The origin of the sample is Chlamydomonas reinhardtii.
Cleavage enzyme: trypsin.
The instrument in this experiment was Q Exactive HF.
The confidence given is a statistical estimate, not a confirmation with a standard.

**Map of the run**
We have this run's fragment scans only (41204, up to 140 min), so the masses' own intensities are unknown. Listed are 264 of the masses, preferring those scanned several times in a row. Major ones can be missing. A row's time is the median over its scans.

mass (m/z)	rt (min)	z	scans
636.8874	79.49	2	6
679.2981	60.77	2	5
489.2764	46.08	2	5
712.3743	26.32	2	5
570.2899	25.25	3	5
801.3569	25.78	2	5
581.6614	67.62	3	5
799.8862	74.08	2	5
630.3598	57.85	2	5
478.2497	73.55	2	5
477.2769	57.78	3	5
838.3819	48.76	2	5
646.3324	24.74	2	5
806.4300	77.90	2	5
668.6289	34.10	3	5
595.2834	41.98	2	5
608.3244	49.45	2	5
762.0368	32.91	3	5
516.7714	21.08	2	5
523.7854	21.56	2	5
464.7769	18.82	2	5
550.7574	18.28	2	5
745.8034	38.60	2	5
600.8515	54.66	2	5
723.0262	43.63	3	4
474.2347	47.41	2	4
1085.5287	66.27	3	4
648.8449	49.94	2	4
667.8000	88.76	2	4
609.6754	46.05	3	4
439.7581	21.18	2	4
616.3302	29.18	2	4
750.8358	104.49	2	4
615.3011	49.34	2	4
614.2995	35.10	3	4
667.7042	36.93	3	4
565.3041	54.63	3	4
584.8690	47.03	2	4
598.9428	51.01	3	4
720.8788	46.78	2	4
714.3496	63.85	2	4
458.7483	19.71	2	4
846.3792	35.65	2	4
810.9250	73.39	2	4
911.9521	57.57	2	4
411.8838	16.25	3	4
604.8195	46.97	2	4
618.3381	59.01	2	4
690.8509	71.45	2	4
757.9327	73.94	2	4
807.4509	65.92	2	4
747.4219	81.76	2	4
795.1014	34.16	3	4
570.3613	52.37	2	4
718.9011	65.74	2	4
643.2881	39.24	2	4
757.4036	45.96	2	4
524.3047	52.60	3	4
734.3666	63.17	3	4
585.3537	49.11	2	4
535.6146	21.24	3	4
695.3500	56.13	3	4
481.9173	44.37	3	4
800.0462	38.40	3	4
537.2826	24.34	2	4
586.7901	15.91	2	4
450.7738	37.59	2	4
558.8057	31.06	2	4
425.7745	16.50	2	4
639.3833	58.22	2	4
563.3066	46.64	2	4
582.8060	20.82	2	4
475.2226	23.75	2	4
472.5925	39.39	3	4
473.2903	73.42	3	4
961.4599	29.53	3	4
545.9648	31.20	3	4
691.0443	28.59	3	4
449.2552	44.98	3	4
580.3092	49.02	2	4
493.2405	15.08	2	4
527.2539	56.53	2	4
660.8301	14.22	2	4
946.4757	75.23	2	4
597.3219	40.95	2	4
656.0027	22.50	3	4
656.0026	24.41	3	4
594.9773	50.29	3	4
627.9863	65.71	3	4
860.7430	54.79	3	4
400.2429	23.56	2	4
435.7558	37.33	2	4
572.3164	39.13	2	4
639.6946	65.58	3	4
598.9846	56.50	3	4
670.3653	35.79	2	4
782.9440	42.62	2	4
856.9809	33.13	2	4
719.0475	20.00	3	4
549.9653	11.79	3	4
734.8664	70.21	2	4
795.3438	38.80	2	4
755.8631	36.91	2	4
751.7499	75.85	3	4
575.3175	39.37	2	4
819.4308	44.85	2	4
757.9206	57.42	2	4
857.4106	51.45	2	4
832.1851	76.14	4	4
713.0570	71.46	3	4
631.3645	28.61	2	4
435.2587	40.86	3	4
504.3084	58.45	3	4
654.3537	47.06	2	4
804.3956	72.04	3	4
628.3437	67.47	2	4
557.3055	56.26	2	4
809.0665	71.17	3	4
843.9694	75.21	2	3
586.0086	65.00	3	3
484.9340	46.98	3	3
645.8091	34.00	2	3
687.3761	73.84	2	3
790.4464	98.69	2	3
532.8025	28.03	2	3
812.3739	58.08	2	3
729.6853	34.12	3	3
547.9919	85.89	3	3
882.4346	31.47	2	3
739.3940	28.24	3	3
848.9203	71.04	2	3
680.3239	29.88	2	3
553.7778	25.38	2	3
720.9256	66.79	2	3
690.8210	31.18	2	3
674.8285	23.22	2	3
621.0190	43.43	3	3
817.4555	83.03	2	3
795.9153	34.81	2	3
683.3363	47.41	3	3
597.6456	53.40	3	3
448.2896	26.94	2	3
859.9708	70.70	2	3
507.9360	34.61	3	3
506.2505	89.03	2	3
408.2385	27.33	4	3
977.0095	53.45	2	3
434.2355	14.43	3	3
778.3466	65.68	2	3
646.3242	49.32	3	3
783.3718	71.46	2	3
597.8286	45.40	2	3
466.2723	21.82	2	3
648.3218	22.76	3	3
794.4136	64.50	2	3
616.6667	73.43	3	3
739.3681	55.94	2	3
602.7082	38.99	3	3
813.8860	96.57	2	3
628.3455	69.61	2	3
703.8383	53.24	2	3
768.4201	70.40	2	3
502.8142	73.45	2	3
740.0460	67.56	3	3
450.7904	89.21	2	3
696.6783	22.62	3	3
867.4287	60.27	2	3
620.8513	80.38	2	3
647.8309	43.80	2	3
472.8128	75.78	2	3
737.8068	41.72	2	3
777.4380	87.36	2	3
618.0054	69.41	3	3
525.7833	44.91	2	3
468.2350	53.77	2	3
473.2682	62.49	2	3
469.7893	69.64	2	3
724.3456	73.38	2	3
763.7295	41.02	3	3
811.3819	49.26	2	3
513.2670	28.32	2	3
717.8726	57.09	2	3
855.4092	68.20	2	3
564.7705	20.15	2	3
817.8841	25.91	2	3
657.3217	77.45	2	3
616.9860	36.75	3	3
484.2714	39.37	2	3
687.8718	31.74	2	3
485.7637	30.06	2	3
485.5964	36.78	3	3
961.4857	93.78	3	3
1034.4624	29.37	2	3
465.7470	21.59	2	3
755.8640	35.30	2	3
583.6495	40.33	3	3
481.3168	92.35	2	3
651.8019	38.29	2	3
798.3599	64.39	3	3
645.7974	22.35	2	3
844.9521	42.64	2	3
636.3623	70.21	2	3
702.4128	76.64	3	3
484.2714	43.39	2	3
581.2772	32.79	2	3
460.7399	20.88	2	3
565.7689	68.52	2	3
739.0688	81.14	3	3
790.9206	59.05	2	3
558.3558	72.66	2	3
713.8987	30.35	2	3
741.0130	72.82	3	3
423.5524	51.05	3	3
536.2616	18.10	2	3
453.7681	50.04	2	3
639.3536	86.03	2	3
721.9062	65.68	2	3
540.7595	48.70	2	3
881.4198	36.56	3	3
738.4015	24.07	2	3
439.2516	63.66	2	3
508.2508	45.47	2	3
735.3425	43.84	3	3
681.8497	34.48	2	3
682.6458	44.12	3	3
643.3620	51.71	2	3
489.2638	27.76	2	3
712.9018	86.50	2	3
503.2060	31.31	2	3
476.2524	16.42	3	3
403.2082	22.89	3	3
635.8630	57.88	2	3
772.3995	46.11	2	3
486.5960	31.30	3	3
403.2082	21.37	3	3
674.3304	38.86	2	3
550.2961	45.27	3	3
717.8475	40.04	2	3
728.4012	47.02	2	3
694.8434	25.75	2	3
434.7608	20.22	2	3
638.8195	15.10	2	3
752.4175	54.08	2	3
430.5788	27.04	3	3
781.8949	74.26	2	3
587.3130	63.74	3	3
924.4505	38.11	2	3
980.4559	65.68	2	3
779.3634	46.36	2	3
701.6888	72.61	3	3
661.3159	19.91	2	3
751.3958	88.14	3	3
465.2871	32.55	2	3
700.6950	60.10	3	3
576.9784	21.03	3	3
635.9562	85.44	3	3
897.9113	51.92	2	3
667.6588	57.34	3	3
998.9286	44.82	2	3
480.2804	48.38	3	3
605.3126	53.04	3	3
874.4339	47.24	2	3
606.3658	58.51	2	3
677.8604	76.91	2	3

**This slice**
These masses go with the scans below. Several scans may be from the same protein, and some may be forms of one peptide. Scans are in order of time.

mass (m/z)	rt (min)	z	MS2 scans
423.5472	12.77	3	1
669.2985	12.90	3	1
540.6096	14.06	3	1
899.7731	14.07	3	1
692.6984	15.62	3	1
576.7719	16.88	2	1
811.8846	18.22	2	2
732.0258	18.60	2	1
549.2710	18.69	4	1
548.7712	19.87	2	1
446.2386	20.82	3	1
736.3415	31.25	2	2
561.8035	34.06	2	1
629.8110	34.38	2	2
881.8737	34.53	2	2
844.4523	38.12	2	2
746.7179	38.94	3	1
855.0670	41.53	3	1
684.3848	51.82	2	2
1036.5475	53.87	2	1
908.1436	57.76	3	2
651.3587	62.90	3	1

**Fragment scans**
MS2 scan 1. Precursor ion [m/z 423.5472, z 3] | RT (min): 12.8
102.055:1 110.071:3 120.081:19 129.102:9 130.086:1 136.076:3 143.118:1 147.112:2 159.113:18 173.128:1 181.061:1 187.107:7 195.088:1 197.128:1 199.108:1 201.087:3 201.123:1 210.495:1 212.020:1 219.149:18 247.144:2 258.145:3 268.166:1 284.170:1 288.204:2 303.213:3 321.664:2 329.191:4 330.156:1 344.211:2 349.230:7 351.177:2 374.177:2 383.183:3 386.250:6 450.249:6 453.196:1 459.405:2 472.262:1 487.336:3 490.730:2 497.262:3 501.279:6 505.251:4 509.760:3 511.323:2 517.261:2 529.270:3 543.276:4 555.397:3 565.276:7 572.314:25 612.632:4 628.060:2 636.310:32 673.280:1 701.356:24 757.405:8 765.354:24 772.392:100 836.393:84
Annotation: y2 at 303.213; y3 at 450.249; y4 at 565.276; y5 at 636.310; y6 at 765.354; y6^2+ at 383.183; y7 at 836.393; b2 at 247.144; y3-64 at 386.250; y4-64 at 501.279; y5-64 at 572.314; y6-64 at 701.356; y6-18^2+ at 374.177; y7-64 at 772.392; a2 at 219.149; internal VS-28 at 159.113; internal VS at 187.107; internal AE at 201.087; internal SVA at 258.145; imm(E) at 102.055; imm(F) at 120.081
Sequence: FVSVAEADM(+15.99)KR (prob. 99%)

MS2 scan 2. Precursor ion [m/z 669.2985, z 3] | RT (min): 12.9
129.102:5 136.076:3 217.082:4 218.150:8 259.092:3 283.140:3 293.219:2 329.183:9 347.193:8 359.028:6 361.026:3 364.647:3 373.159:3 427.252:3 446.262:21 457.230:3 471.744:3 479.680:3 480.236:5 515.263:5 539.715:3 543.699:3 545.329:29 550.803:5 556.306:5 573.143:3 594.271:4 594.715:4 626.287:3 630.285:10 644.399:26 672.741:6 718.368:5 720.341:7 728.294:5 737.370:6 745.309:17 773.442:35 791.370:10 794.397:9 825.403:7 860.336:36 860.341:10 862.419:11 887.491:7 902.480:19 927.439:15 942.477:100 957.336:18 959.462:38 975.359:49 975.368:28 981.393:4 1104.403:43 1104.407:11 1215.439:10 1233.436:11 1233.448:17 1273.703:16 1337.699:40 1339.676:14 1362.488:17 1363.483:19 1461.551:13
Annotation: y2 at 218.150; y3 at 347.193; y4 at 446.262; y5 at 545.329; y6 at 644.399; y7 at 773.442; y8 at 902.480; b4 at 515.263; b5 at 630.285; b6 at 745.309; b6^2+ at 373.159; b7 at 860.336; b8 at 975.368; b9 at 1104.407; b10 at 1233.448; b11 at 1362.488; b12 at 1461.551; y1-18 at 129.102; y3-18 at 329.183; b6-17 at 728.294; b6-17^2+ at 364.647; b8-17^2+ at 479.680; b9-18^2+ at 543.699; b10-18 at 1215.439; b11-18^2+ at 672.741; internal EE at 259.092; internal EVVV at 427.252; internal EEVV at 457.230; b11 M+1 at 1363.483
Sequence: KRDDDDDDEEEVVVEAK (prob. 99%)

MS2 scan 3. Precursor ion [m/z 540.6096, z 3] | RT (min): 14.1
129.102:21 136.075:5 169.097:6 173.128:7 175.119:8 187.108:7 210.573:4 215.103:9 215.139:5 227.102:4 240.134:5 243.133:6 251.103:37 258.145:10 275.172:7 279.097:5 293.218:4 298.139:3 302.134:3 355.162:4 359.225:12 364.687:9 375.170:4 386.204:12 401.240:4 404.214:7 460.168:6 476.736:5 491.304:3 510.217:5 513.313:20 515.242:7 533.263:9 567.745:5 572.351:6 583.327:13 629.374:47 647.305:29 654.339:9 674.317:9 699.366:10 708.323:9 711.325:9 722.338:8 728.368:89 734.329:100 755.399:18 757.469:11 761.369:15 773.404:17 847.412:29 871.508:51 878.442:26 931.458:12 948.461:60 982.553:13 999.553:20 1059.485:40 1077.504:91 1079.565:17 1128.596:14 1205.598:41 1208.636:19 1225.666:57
Annotation: y2 at 275.172; y3 at 404.214; y4 at 533.263; y5 at 647.305; y6 at 734.329; y7 at 847.412; y8 at 948.461; y9 at 1077.504; y10 at 1205.598; b2 at 215.103; b3 at 302.134; b7 at 773.404; y1-18 at 129.102; y2-17 at 258.145; y3-18 at 386.204; y4-18 at 515.242; y9-18 at 1059.485; b6-18 at 654.339; b7-18 at 755.399; a2 at 187.108; internal TL at 215.139; internal SNEE at 460.168
Sequence: VDSIKETLSNEEQK (prob. 99%)
Probably co-isolated: DYDPEQNKGNVLAR (3+, m/z 540.27): y1 at 175.119; b2 at 279.097; y5 at 572.351; y6 at 629.374; y7 at 757.469; y8 at 871.508; y11 at 1225.666

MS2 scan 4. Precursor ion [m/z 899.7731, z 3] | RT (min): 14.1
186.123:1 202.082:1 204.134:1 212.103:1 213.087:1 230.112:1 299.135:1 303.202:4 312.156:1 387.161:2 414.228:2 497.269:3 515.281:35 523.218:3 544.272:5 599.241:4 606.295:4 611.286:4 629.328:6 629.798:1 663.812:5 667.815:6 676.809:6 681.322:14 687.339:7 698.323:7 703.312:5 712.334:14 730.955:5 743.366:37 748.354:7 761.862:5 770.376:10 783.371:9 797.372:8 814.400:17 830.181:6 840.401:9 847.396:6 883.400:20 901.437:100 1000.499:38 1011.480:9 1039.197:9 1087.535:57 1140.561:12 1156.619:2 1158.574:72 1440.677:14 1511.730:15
Annotation: y2 at 204.134; y3 at 303.202; y5 at 515.281; y6 at 629.328; y8 at 743.366; y9 at 814.400; y10 at 901.437; y11 at 1000.499; y12 at 1087.535; y13 at 1158.574; b3 at 230.112; b6 at 544.272; b7 at 681.322; b9 at 883.400; b10 at 1011.480; b13^2+ at 663.812; b14 at 1440.677; b15^2+ at 770.376; b24^2+ at 1140.561; y2-18 at 186.123; y5-18 at 497.269; y9-17 at 797.372; b3-18 at 212.103; b4-18 at 299.135; b12-18^2+ at 611.286; b14-17^2+ at 712.334; b15-17^2+ at 761.862; b17-18^2+ at 840.401; internal SN at 202.082; internal PD at 213.087; internal PDV at 312.156
Sequence: AASSQVHSDKDLSNVASVSAGGNPDVGK (prob. 99%)

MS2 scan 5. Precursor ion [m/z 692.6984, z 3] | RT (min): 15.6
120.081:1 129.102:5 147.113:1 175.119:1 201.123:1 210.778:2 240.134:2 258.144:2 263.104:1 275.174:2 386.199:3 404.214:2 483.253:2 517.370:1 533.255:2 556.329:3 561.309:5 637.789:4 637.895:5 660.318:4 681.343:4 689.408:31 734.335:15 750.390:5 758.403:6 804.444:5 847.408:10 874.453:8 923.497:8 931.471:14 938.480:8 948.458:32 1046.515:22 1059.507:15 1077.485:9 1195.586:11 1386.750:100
Compared with scan 3, this peptide measures about 456.27 Da heavier. The peaks in common include scan 3's y2, y3, y4, y6, y7 and y8. Moved by the same mass: that scan's b3 to 758.403 (b7 here).
Annotation: y1 at 147.113; y2 at 275.174; y3 at 404.214; y4 at 533.255; y6 at 734.335; y7 at 847.408; y8 at 948.458; y15^2+ at 874.453; y16^2+ at 938.480; b2 at 201.123; b7 at 758.403; y1-18 at 129.102; y2-17 at 258.144; y3-18 at 386.199; y9-18 at 1059.507
Sequence: LSQKVDSIKETLSNEEQK (prob. 99%)

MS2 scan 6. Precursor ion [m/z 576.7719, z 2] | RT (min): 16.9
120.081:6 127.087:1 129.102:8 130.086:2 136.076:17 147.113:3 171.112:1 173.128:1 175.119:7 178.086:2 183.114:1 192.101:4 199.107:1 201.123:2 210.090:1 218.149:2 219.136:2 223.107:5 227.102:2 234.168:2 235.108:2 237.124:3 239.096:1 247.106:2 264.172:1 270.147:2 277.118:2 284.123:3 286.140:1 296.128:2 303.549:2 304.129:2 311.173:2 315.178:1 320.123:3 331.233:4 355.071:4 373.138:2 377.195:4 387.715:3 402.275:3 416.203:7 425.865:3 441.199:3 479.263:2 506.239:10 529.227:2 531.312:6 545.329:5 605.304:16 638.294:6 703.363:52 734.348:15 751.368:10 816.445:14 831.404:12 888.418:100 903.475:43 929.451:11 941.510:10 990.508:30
Annotation: y1 at 175.119; y3 at 377.195; y4 at 506.239; y5 at 605.304; y6 at 734.348; y7 at 831.404; y7^2+ at 416.203; y8 at 888.418; b2-18 at 247.106; b3-18 at 304.129; a2 at 237.124; internal PE-28 at 199.107; internal PE at 227.102; internal GPE at 284.123; imm(Y) at 136.076
Sequence: YTGPEVEAMR (prob. 99%)
Probably co-isolated: YSSLGDEALAK (2+, m/z 577.29): y1 at 147.113; y2 at 218.149; y3 at 331.233; y5 at 531.312; y7 at 703.363; y8 at 816.445; y9 at 903.475; y10 at 990.508

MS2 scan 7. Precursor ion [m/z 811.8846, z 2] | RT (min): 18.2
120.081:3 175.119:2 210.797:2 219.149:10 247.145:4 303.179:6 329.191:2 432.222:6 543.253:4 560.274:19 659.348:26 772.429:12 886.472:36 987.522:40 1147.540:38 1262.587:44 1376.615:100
Annotation: y1 at 175.119; y2 at 303.179; y3 at 432.222; y4 at 560.274; y5 at 659.348; y6 at 772.429; y7 at 886.472; y8 at 987.522; y9 at 1147.540; y10 at 1262.587; y11 at 1376.615; b2 at 247.145; y4-17 at 543.253; a2 at 219.149; imm(F) at 120.081
Sequence: FVNDC(+57.02)TNLVQEQR (prob. 99%)

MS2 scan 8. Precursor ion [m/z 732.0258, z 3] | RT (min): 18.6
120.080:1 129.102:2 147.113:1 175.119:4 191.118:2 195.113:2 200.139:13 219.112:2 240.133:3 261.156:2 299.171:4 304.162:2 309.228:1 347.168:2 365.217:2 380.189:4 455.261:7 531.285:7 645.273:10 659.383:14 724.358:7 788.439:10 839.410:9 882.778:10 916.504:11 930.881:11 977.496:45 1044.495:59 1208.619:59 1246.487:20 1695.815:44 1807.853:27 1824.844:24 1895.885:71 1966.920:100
Annotation: y1 at 175.119; y2 at 304.162; y4 at 531.285; y5 at 659.383; y6 at 788.439; y7 at 916.504; y9 at 1208.619; y13 at 1695.815; y14 at 1824.844; y15 at 1895.885; y16 at 1966.920; b3 at 299.171; y11-18^2+ at 724.358; y13-18^2+ at 839.410; y14-17 at 1807.853; a2 at 200.139
Sequence: NLAAETEQEYEKEKLNER (prob. 99%)

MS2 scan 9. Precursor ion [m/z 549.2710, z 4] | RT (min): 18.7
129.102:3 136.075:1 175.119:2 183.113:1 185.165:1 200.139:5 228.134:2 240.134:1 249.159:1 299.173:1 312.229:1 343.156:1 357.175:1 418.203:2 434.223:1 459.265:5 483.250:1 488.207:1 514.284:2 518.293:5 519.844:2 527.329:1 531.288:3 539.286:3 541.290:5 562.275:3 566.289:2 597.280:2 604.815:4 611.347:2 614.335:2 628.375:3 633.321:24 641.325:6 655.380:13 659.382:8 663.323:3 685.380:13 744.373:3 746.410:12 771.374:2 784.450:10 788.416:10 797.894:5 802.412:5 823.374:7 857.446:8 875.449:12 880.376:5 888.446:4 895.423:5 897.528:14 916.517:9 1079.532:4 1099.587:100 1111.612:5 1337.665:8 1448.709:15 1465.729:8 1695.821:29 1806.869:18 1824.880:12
Same neutral mass as scan 8, at another charge and at about the same time. The peaks in common include scan 8's b3, y1, y4, y5, y7, y13 and y14.
Annotation: y1 at 175.119; y3 at 418.203; y4 at 531.288; y5 at 659.382; y6 at 788.416; y7 at 916.517; y9^2+ at 604.815; y10 at 1337.665; y11 at 1465.729; y12^2+ at 797.894; y13 at 1695.821; y14 at 1824.880; b2 at 228.134; b3 at 299.173; y8-18^2+ at 514.284; y11-17 at 1448.709; y14-18 at 1806.869; b14-18^2+ at 823.374; a2 at 200.139; internal LNE at 357.175; imm(Y) at 136.075
Sequence: NLAAETEQEYEKEKLNER (prob. 99%)

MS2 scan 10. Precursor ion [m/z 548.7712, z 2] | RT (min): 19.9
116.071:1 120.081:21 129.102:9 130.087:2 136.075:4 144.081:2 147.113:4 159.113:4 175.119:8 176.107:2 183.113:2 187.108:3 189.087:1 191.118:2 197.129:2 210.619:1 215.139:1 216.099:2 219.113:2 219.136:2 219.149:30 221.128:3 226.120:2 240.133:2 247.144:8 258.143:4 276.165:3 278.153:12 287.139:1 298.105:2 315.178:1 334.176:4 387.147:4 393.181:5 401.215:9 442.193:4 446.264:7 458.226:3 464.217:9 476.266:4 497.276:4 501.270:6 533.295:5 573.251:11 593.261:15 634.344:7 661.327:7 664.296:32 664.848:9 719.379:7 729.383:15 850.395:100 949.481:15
Relative to scan 1, this peptide measures about 172.09 Da lighter. Recurring here: scan 1's b2. Moved by the same mass: scan 1's y3 to 278.153 (y2 here), y4 to 393.181 (y3 here), y5 to 464.217 (y4 here), y6 to 593.261 (y5 here), y7 to 664.296 (y6 here).
Annotation: y1 at 147.113; y2 at 278.153; y3 at 393.181; y4 at 464.217; y5 at 593.261; y6 at 664.296; y8 at 850.395; b2 at 247.144; b3 at 334.176; y1-18 at 129.102; y1-17 at 130.087; a2 at 219.149; internal VS-28 at 159.113; internal VS at 187.108; internal SVA-18 at 240.133; internal SVA at 258.143; imm(F) at 120.081
Sequence: FVSVAEADMK (prob. 99%)

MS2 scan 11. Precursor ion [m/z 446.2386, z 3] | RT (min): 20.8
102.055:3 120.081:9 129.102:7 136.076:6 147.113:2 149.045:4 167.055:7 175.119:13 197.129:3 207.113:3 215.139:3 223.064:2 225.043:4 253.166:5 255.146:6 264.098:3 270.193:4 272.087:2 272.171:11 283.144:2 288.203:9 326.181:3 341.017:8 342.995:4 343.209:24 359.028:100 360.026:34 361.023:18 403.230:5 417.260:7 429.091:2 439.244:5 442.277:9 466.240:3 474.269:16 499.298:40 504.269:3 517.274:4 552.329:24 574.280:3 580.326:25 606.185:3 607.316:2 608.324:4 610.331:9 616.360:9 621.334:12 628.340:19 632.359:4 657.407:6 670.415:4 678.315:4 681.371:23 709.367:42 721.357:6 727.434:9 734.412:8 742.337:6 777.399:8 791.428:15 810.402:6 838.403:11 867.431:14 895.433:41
Annotation: y1 at 175.119; y2 at 272.171; y3 at 343.209; y4 at 442.277; y5 at 499.298; y6 at 628.340; b2 at 270.193; b3 at 417.260; b4 at 580.326; b5 at 709.367; b6 at 838.403; b7 at 895.433; y2-17 at 255.146; y3-17 at 326.181; y6-18 at 610.331; b2-17 at 253.166; a4 at 552.329; a5 at 681.371; a7 at 867.431; imm(E) at 102.055; imm(F) at 120.081; imm(Y) at 136.076
Sequence: LRFYEEGVAPR (prob. 99%)

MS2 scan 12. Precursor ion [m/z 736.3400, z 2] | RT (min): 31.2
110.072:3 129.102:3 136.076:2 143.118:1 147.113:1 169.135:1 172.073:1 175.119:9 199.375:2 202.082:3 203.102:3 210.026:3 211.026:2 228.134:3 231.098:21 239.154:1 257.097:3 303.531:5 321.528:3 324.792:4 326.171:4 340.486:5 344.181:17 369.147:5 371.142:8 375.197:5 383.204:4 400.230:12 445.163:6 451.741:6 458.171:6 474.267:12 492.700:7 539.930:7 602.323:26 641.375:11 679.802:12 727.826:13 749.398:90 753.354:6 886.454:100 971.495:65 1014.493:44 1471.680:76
Annotation: y1 at 175.119; y3 at 375.197; y4 at 474.267; y5 at 602.323; y6 at 749.398; y7 at 886.454; y8 at 1014.493; b2 at 257.097; b3 at 371.142; b4 at 458.171; prec-17^2+ at 727.826; prec at 1471.680; internal NS at 202.082; internal LN at 228.134; imm(H) at 110.072
Sequence: C(+39.99)LNSQHFQVAER (prob. 75%) / another sequence or form (prob. 25%)

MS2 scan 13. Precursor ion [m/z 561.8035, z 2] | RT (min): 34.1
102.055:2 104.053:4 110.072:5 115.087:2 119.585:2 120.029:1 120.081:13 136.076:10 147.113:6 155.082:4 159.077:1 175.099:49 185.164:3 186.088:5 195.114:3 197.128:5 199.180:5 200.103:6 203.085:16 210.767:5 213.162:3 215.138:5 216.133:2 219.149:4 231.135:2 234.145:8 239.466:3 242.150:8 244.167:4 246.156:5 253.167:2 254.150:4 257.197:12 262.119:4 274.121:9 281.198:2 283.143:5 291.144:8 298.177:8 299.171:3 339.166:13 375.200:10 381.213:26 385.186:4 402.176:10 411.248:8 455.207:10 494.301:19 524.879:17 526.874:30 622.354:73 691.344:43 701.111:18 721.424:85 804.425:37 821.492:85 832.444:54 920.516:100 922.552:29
Annotation: y1 at 147.113; y2 at 234.145; y3 at 381.213; y4 at 494.301; y6 at 622.354; y7 at 721.424; y9 at 920.516; b2 at 203.085; b3 at 274.121; b4 at 402.176; y2-18 at 216.133; internal AQ at 200.103; internal GAI at 242.150; internal AQV at 299.171; imm(M) at 104.053; imm(F) at 120.081
Sequence: MAAQVGAIFSK (prob. 99%)

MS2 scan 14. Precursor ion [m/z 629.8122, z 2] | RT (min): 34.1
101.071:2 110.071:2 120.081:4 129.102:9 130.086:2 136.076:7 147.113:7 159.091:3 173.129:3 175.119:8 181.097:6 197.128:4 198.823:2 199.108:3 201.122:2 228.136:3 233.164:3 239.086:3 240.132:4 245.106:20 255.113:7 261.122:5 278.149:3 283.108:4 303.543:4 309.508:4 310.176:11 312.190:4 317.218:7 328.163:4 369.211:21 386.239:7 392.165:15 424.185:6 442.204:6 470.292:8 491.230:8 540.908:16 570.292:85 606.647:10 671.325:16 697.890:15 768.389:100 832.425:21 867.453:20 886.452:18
Annotation: y1 at 147.113; y2 at 310.176; y4 at 570.292; y6 at 768.389; y7 at 867.453; b3 at 392.165; b4 at 491.230; y1-18 at 129.102; y1-17 at 130.086; b2-64 at 181.097; b3-64 at 328.163; b6-18 at 671.325; internal VP at 197.128; internal PT at 199.108; internal PY at 261.122; internal PYY at 424.185; imm(F) at 120.081; imm(Y) at 136.076
Sequence: M(+15.99)PFVPTPYYK (prob. 99%)

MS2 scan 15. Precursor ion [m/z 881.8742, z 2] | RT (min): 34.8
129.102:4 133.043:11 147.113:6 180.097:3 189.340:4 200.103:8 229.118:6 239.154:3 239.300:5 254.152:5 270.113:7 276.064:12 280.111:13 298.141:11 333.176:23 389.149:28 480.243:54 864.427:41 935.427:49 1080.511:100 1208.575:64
Annotation: y1 at 147.113; y3 at 333.176; y4 at 480.243; b2 at 229.118; b3 at 389.149; y1-18 at 129.102; internal DC(+57.02) at 276.064; imm(C(cam)) at 133.043
Sequence: IDC(+57.02)FM(+15.99)DGNTNVFGEK (prob. 90%)

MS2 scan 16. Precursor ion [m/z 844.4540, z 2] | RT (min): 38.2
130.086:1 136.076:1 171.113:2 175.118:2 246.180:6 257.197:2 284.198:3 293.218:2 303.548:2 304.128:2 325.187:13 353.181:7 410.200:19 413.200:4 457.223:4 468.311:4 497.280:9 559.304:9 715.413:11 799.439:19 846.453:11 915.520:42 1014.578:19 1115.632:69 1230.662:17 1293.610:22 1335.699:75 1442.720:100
Annotation: y2 at 246.180; y5 at 559.304; y6 at 715.413; y8 at 915.520; y9 at 1014.578; y10 at 1115.632; b4 at 353.181; b5 at 410.200; b14 at 1442.720; y1-17 at 130.086; a4 at 325.187; internal AV at 171.113; internal PTDV at 413.200; imm(Y) at 136.076
Sequence: (-17.03)-QAAVGYTVSIRPTDVK (prob. 99%)

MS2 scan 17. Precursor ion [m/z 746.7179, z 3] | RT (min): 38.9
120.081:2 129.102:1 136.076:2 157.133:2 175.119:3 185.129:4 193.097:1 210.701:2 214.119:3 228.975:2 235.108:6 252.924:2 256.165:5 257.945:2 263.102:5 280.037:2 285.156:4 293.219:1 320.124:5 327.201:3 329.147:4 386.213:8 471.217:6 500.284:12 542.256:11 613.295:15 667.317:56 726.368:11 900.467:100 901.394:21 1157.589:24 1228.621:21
Annotation: y9 at 900.467; y12 at 1157.589; y13 at 1228.621; b2 at 185.129; b3 at 256.165; b4 at 327.201; b9 at 726.368; y1-18 at 129.102; a2 at 157.133; internal AAA at 214.119; internal AAAA at 285.156; internal AAAD at 329.147
Sequence: LAAAAAADAAAAAAAADPEAADKAAK (prob. 90%)

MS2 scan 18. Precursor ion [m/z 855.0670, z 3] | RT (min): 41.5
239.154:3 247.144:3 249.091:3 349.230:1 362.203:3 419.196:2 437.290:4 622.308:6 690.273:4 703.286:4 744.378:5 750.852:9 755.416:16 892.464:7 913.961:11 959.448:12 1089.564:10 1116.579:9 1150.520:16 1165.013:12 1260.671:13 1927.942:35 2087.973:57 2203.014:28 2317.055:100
Against scan 7, this peptide measures about 940.42 Da heavier. The peaks in common include that scan's b2. Shifted by that mass: that scan's y8 to 1927.942 (y15 here), y9 to 2087.973 (y16 here), y10 to 2203.014 (y17 here), y11 to 2317.055 (y18 here).
Annotation: y7 at 959.448; y9^2+ at 622.308; y11^2+ at 750.852; y14^2+ at 913.961; y15 at 1927.942; y16 at 2087.973; y17 at 2203.014; y18 at 2317.055; b2 at 247.144; y18-17^2+ at 1150.520
Sequence: FVNDC(+57.02)TNLVQEQRYEEYVTR (prob. 90%)

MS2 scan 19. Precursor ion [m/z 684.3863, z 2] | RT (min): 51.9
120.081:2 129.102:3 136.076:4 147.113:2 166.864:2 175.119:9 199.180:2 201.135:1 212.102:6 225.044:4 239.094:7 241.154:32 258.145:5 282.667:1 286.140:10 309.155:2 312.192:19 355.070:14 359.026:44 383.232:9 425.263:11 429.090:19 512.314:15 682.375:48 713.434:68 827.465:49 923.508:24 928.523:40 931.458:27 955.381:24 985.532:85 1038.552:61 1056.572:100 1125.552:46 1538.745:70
Annotation: y1 at 175.119; y6 at 713.434; y7 at 827.465; y8 at 928.523; y9 at 985.532; y10 at 1056.572; b2 at 241.154; b3 at 312.192; b4 at 383.232; y10-18 at 1038.552; internal NP at 212.102
Sequence: (+27.99)-IVAAGTNPVQLTR (prob. 85%) / another sequence or form (prob. 15%)

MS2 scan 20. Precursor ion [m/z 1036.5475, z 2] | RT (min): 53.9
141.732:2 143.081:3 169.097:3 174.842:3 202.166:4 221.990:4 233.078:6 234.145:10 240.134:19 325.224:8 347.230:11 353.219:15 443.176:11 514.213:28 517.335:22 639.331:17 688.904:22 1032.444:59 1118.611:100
Annotation: y2 at 234.145; y3 at 347.230; y5 at 517.335; y12 at 1118.611; b2 at 143.081; internal PA at 169.097; internal PAA at 240.134; internal PAAL at 353.219
Sequence: AASTPAALEAAGSGVTAEAVLSK (prob. 60%) / another sequence or form (prob. 40%)

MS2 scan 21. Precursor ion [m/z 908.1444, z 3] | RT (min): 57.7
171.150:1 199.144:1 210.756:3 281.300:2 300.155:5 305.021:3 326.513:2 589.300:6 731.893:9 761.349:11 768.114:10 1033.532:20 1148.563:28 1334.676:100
Annotation: y5 at 589.300; y7 at 761.349; y12 at 1334.676; y13^2+ at 731.893; b2 at 199.144; a2 at 171.150
Sequence: VVSNFVSQALTNKPITVYGDGQQTR (prob. 60%) / another sequence or form (prob. 40%)

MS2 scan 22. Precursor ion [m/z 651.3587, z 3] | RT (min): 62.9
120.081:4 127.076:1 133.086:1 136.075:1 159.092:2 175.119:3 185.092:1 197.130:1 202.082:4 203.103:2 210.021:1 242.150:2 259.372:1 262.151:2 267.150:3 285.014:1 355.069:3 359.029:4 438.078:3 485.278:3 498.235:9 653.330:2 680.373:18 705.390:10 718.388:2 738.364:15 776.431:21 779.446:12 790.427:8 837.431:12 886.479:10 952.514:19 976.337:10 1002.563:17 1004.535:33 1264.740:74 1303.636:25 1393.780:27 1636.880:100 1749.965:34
Annotation: y1 at 175.119; y8^2+ at 485.278; y11 at 1264.740; y12 at 1393.780; y13^2+ at 790.427; y14 at 1636.880; y15 at 1749.965; b2 at 203.103; y8-17 at 952.514; b2-18 at 185.092; internal PV at 197.130; imm(W) at 159.092
Sequence: TTLGWEPVVPLREGLER (prob. 90%)

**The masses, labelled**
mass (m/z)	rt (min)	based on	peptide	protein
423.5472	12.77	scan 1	FVSVAEADM(+15.99)KR	Nucleolar protein 56 (A0A2K3D4E7)
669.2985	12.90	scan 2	KRDDDDDDEEEVVVEAK	Nucleolar protein 56 (A0A2K3D4E7)
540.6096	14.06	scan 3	VDSIKETLSNEEQK	Uncharacterized protein (A8ITH8)
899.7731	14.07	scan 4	AASSQVHSDKDLSNVASVSAGGNPDVGK	Uncharacterized protein (A8ITH8)
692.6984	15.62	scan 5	LSQKVDSIKETLSNEEQK	Uncharacterized protein (A8ITH8)
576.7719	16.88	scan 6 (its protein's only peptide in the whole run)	YTGPEVEAMR	Uncharacterized protein (A8I274) (rests on one peptide)
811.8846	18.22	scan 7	FVNDC(+57.02)TNLVQEQR	Uncharacterized protein (A8J538)
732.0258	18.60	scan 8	NLAAETEQEYEKEKLNER	Uncharacterized protein (A8ITH8)
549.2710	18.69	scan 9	NLAAETEQEYEKEKLNER	Uncharacterized protein (A8ITH8)
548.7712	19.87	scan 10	FVSVAEADMK	Nucleolar protein 56 (A0A2K3D4E7)
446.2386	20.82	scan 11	LRFYEEGVAPR	Nucleolar protein 56 (A0A2K3D4E7)
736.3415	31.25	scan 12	C(+39.99)LNSQHFQVAER (uncertain)	Serine/threonine protein phosphatase 2A regulatory subunit (A8HS05), if the peptide is right
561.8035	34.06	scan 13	MAAQVGAIFSK	Uncharacterized protein (A8J538)
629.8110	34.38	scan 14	M(+15.99)PFVPTPYYK	Aminomethyltransferase (A0A2K3DYI9)
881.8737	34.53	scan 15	IDC(+57.02)FM(+15.99)DGNTNVFGEK	Nucleolar protein 56 (A0A2K3D4E7)
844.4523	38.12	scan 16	(-17.03)-QAAVGYTVSIRPTDVK	Pherophorin domain-containing protein (A0A2K3E1H8)
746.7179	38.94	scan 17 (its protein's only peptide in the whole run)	LAAAAAADAAAAAAAADPEAADKAAK	Protein kinase domain-containing protein (A0A2K3CQ32) (rests on one peptide)
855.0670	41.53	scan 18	FVNDC(+57.02)TNLVQEQRYEEYVTR	Uncharacterized protein (A8J538)
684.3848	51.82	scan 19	(+27.99)-IVAAGTNPVQLTR	Uncharacterized protein (A8ITH8)
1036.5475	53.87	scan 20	AASTPAALEAAGSGVTAEAVLSK (uncertain)	Uncharacterized protein (A8J538), if the peptide is right
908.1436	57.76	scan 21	VVSNFVSQALTNKPITVYGDGQQTR (uncertain)	UDP-glucuronate decarboxylase (A8IEW6), if the peptide is right
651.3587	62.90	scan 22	TTLGWEPVVPLREGLER	UDP-glucuronate decarboxylase (A8IEW6)

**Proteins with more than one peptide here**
- Scans 1, 2, 10, 11 and 15: 5 peptides of Nucleolar protein 56 (CHLRE_12g525200v5, A0A2K3D4E7). These scans cover residues 135-145, 384-398, 407-417 and 455-471 of its 503 residues.
- Scans 3, 4, 5, 8, 9 and 19: 5 peptides of Uncharacterized protein (CHLRE_07g339150v5, A8ITH8). These scans cover residues 137-149, 164-191, 382-399 and 453-470 of its 577 residues.
- Scans 7, 13 and 18: 3 peptides of Uncharacterized protein (CHLRE_09g417200v5, A8J538). These scans cover residues 42-72 of its 420 residues. Scan 20 may belong here too.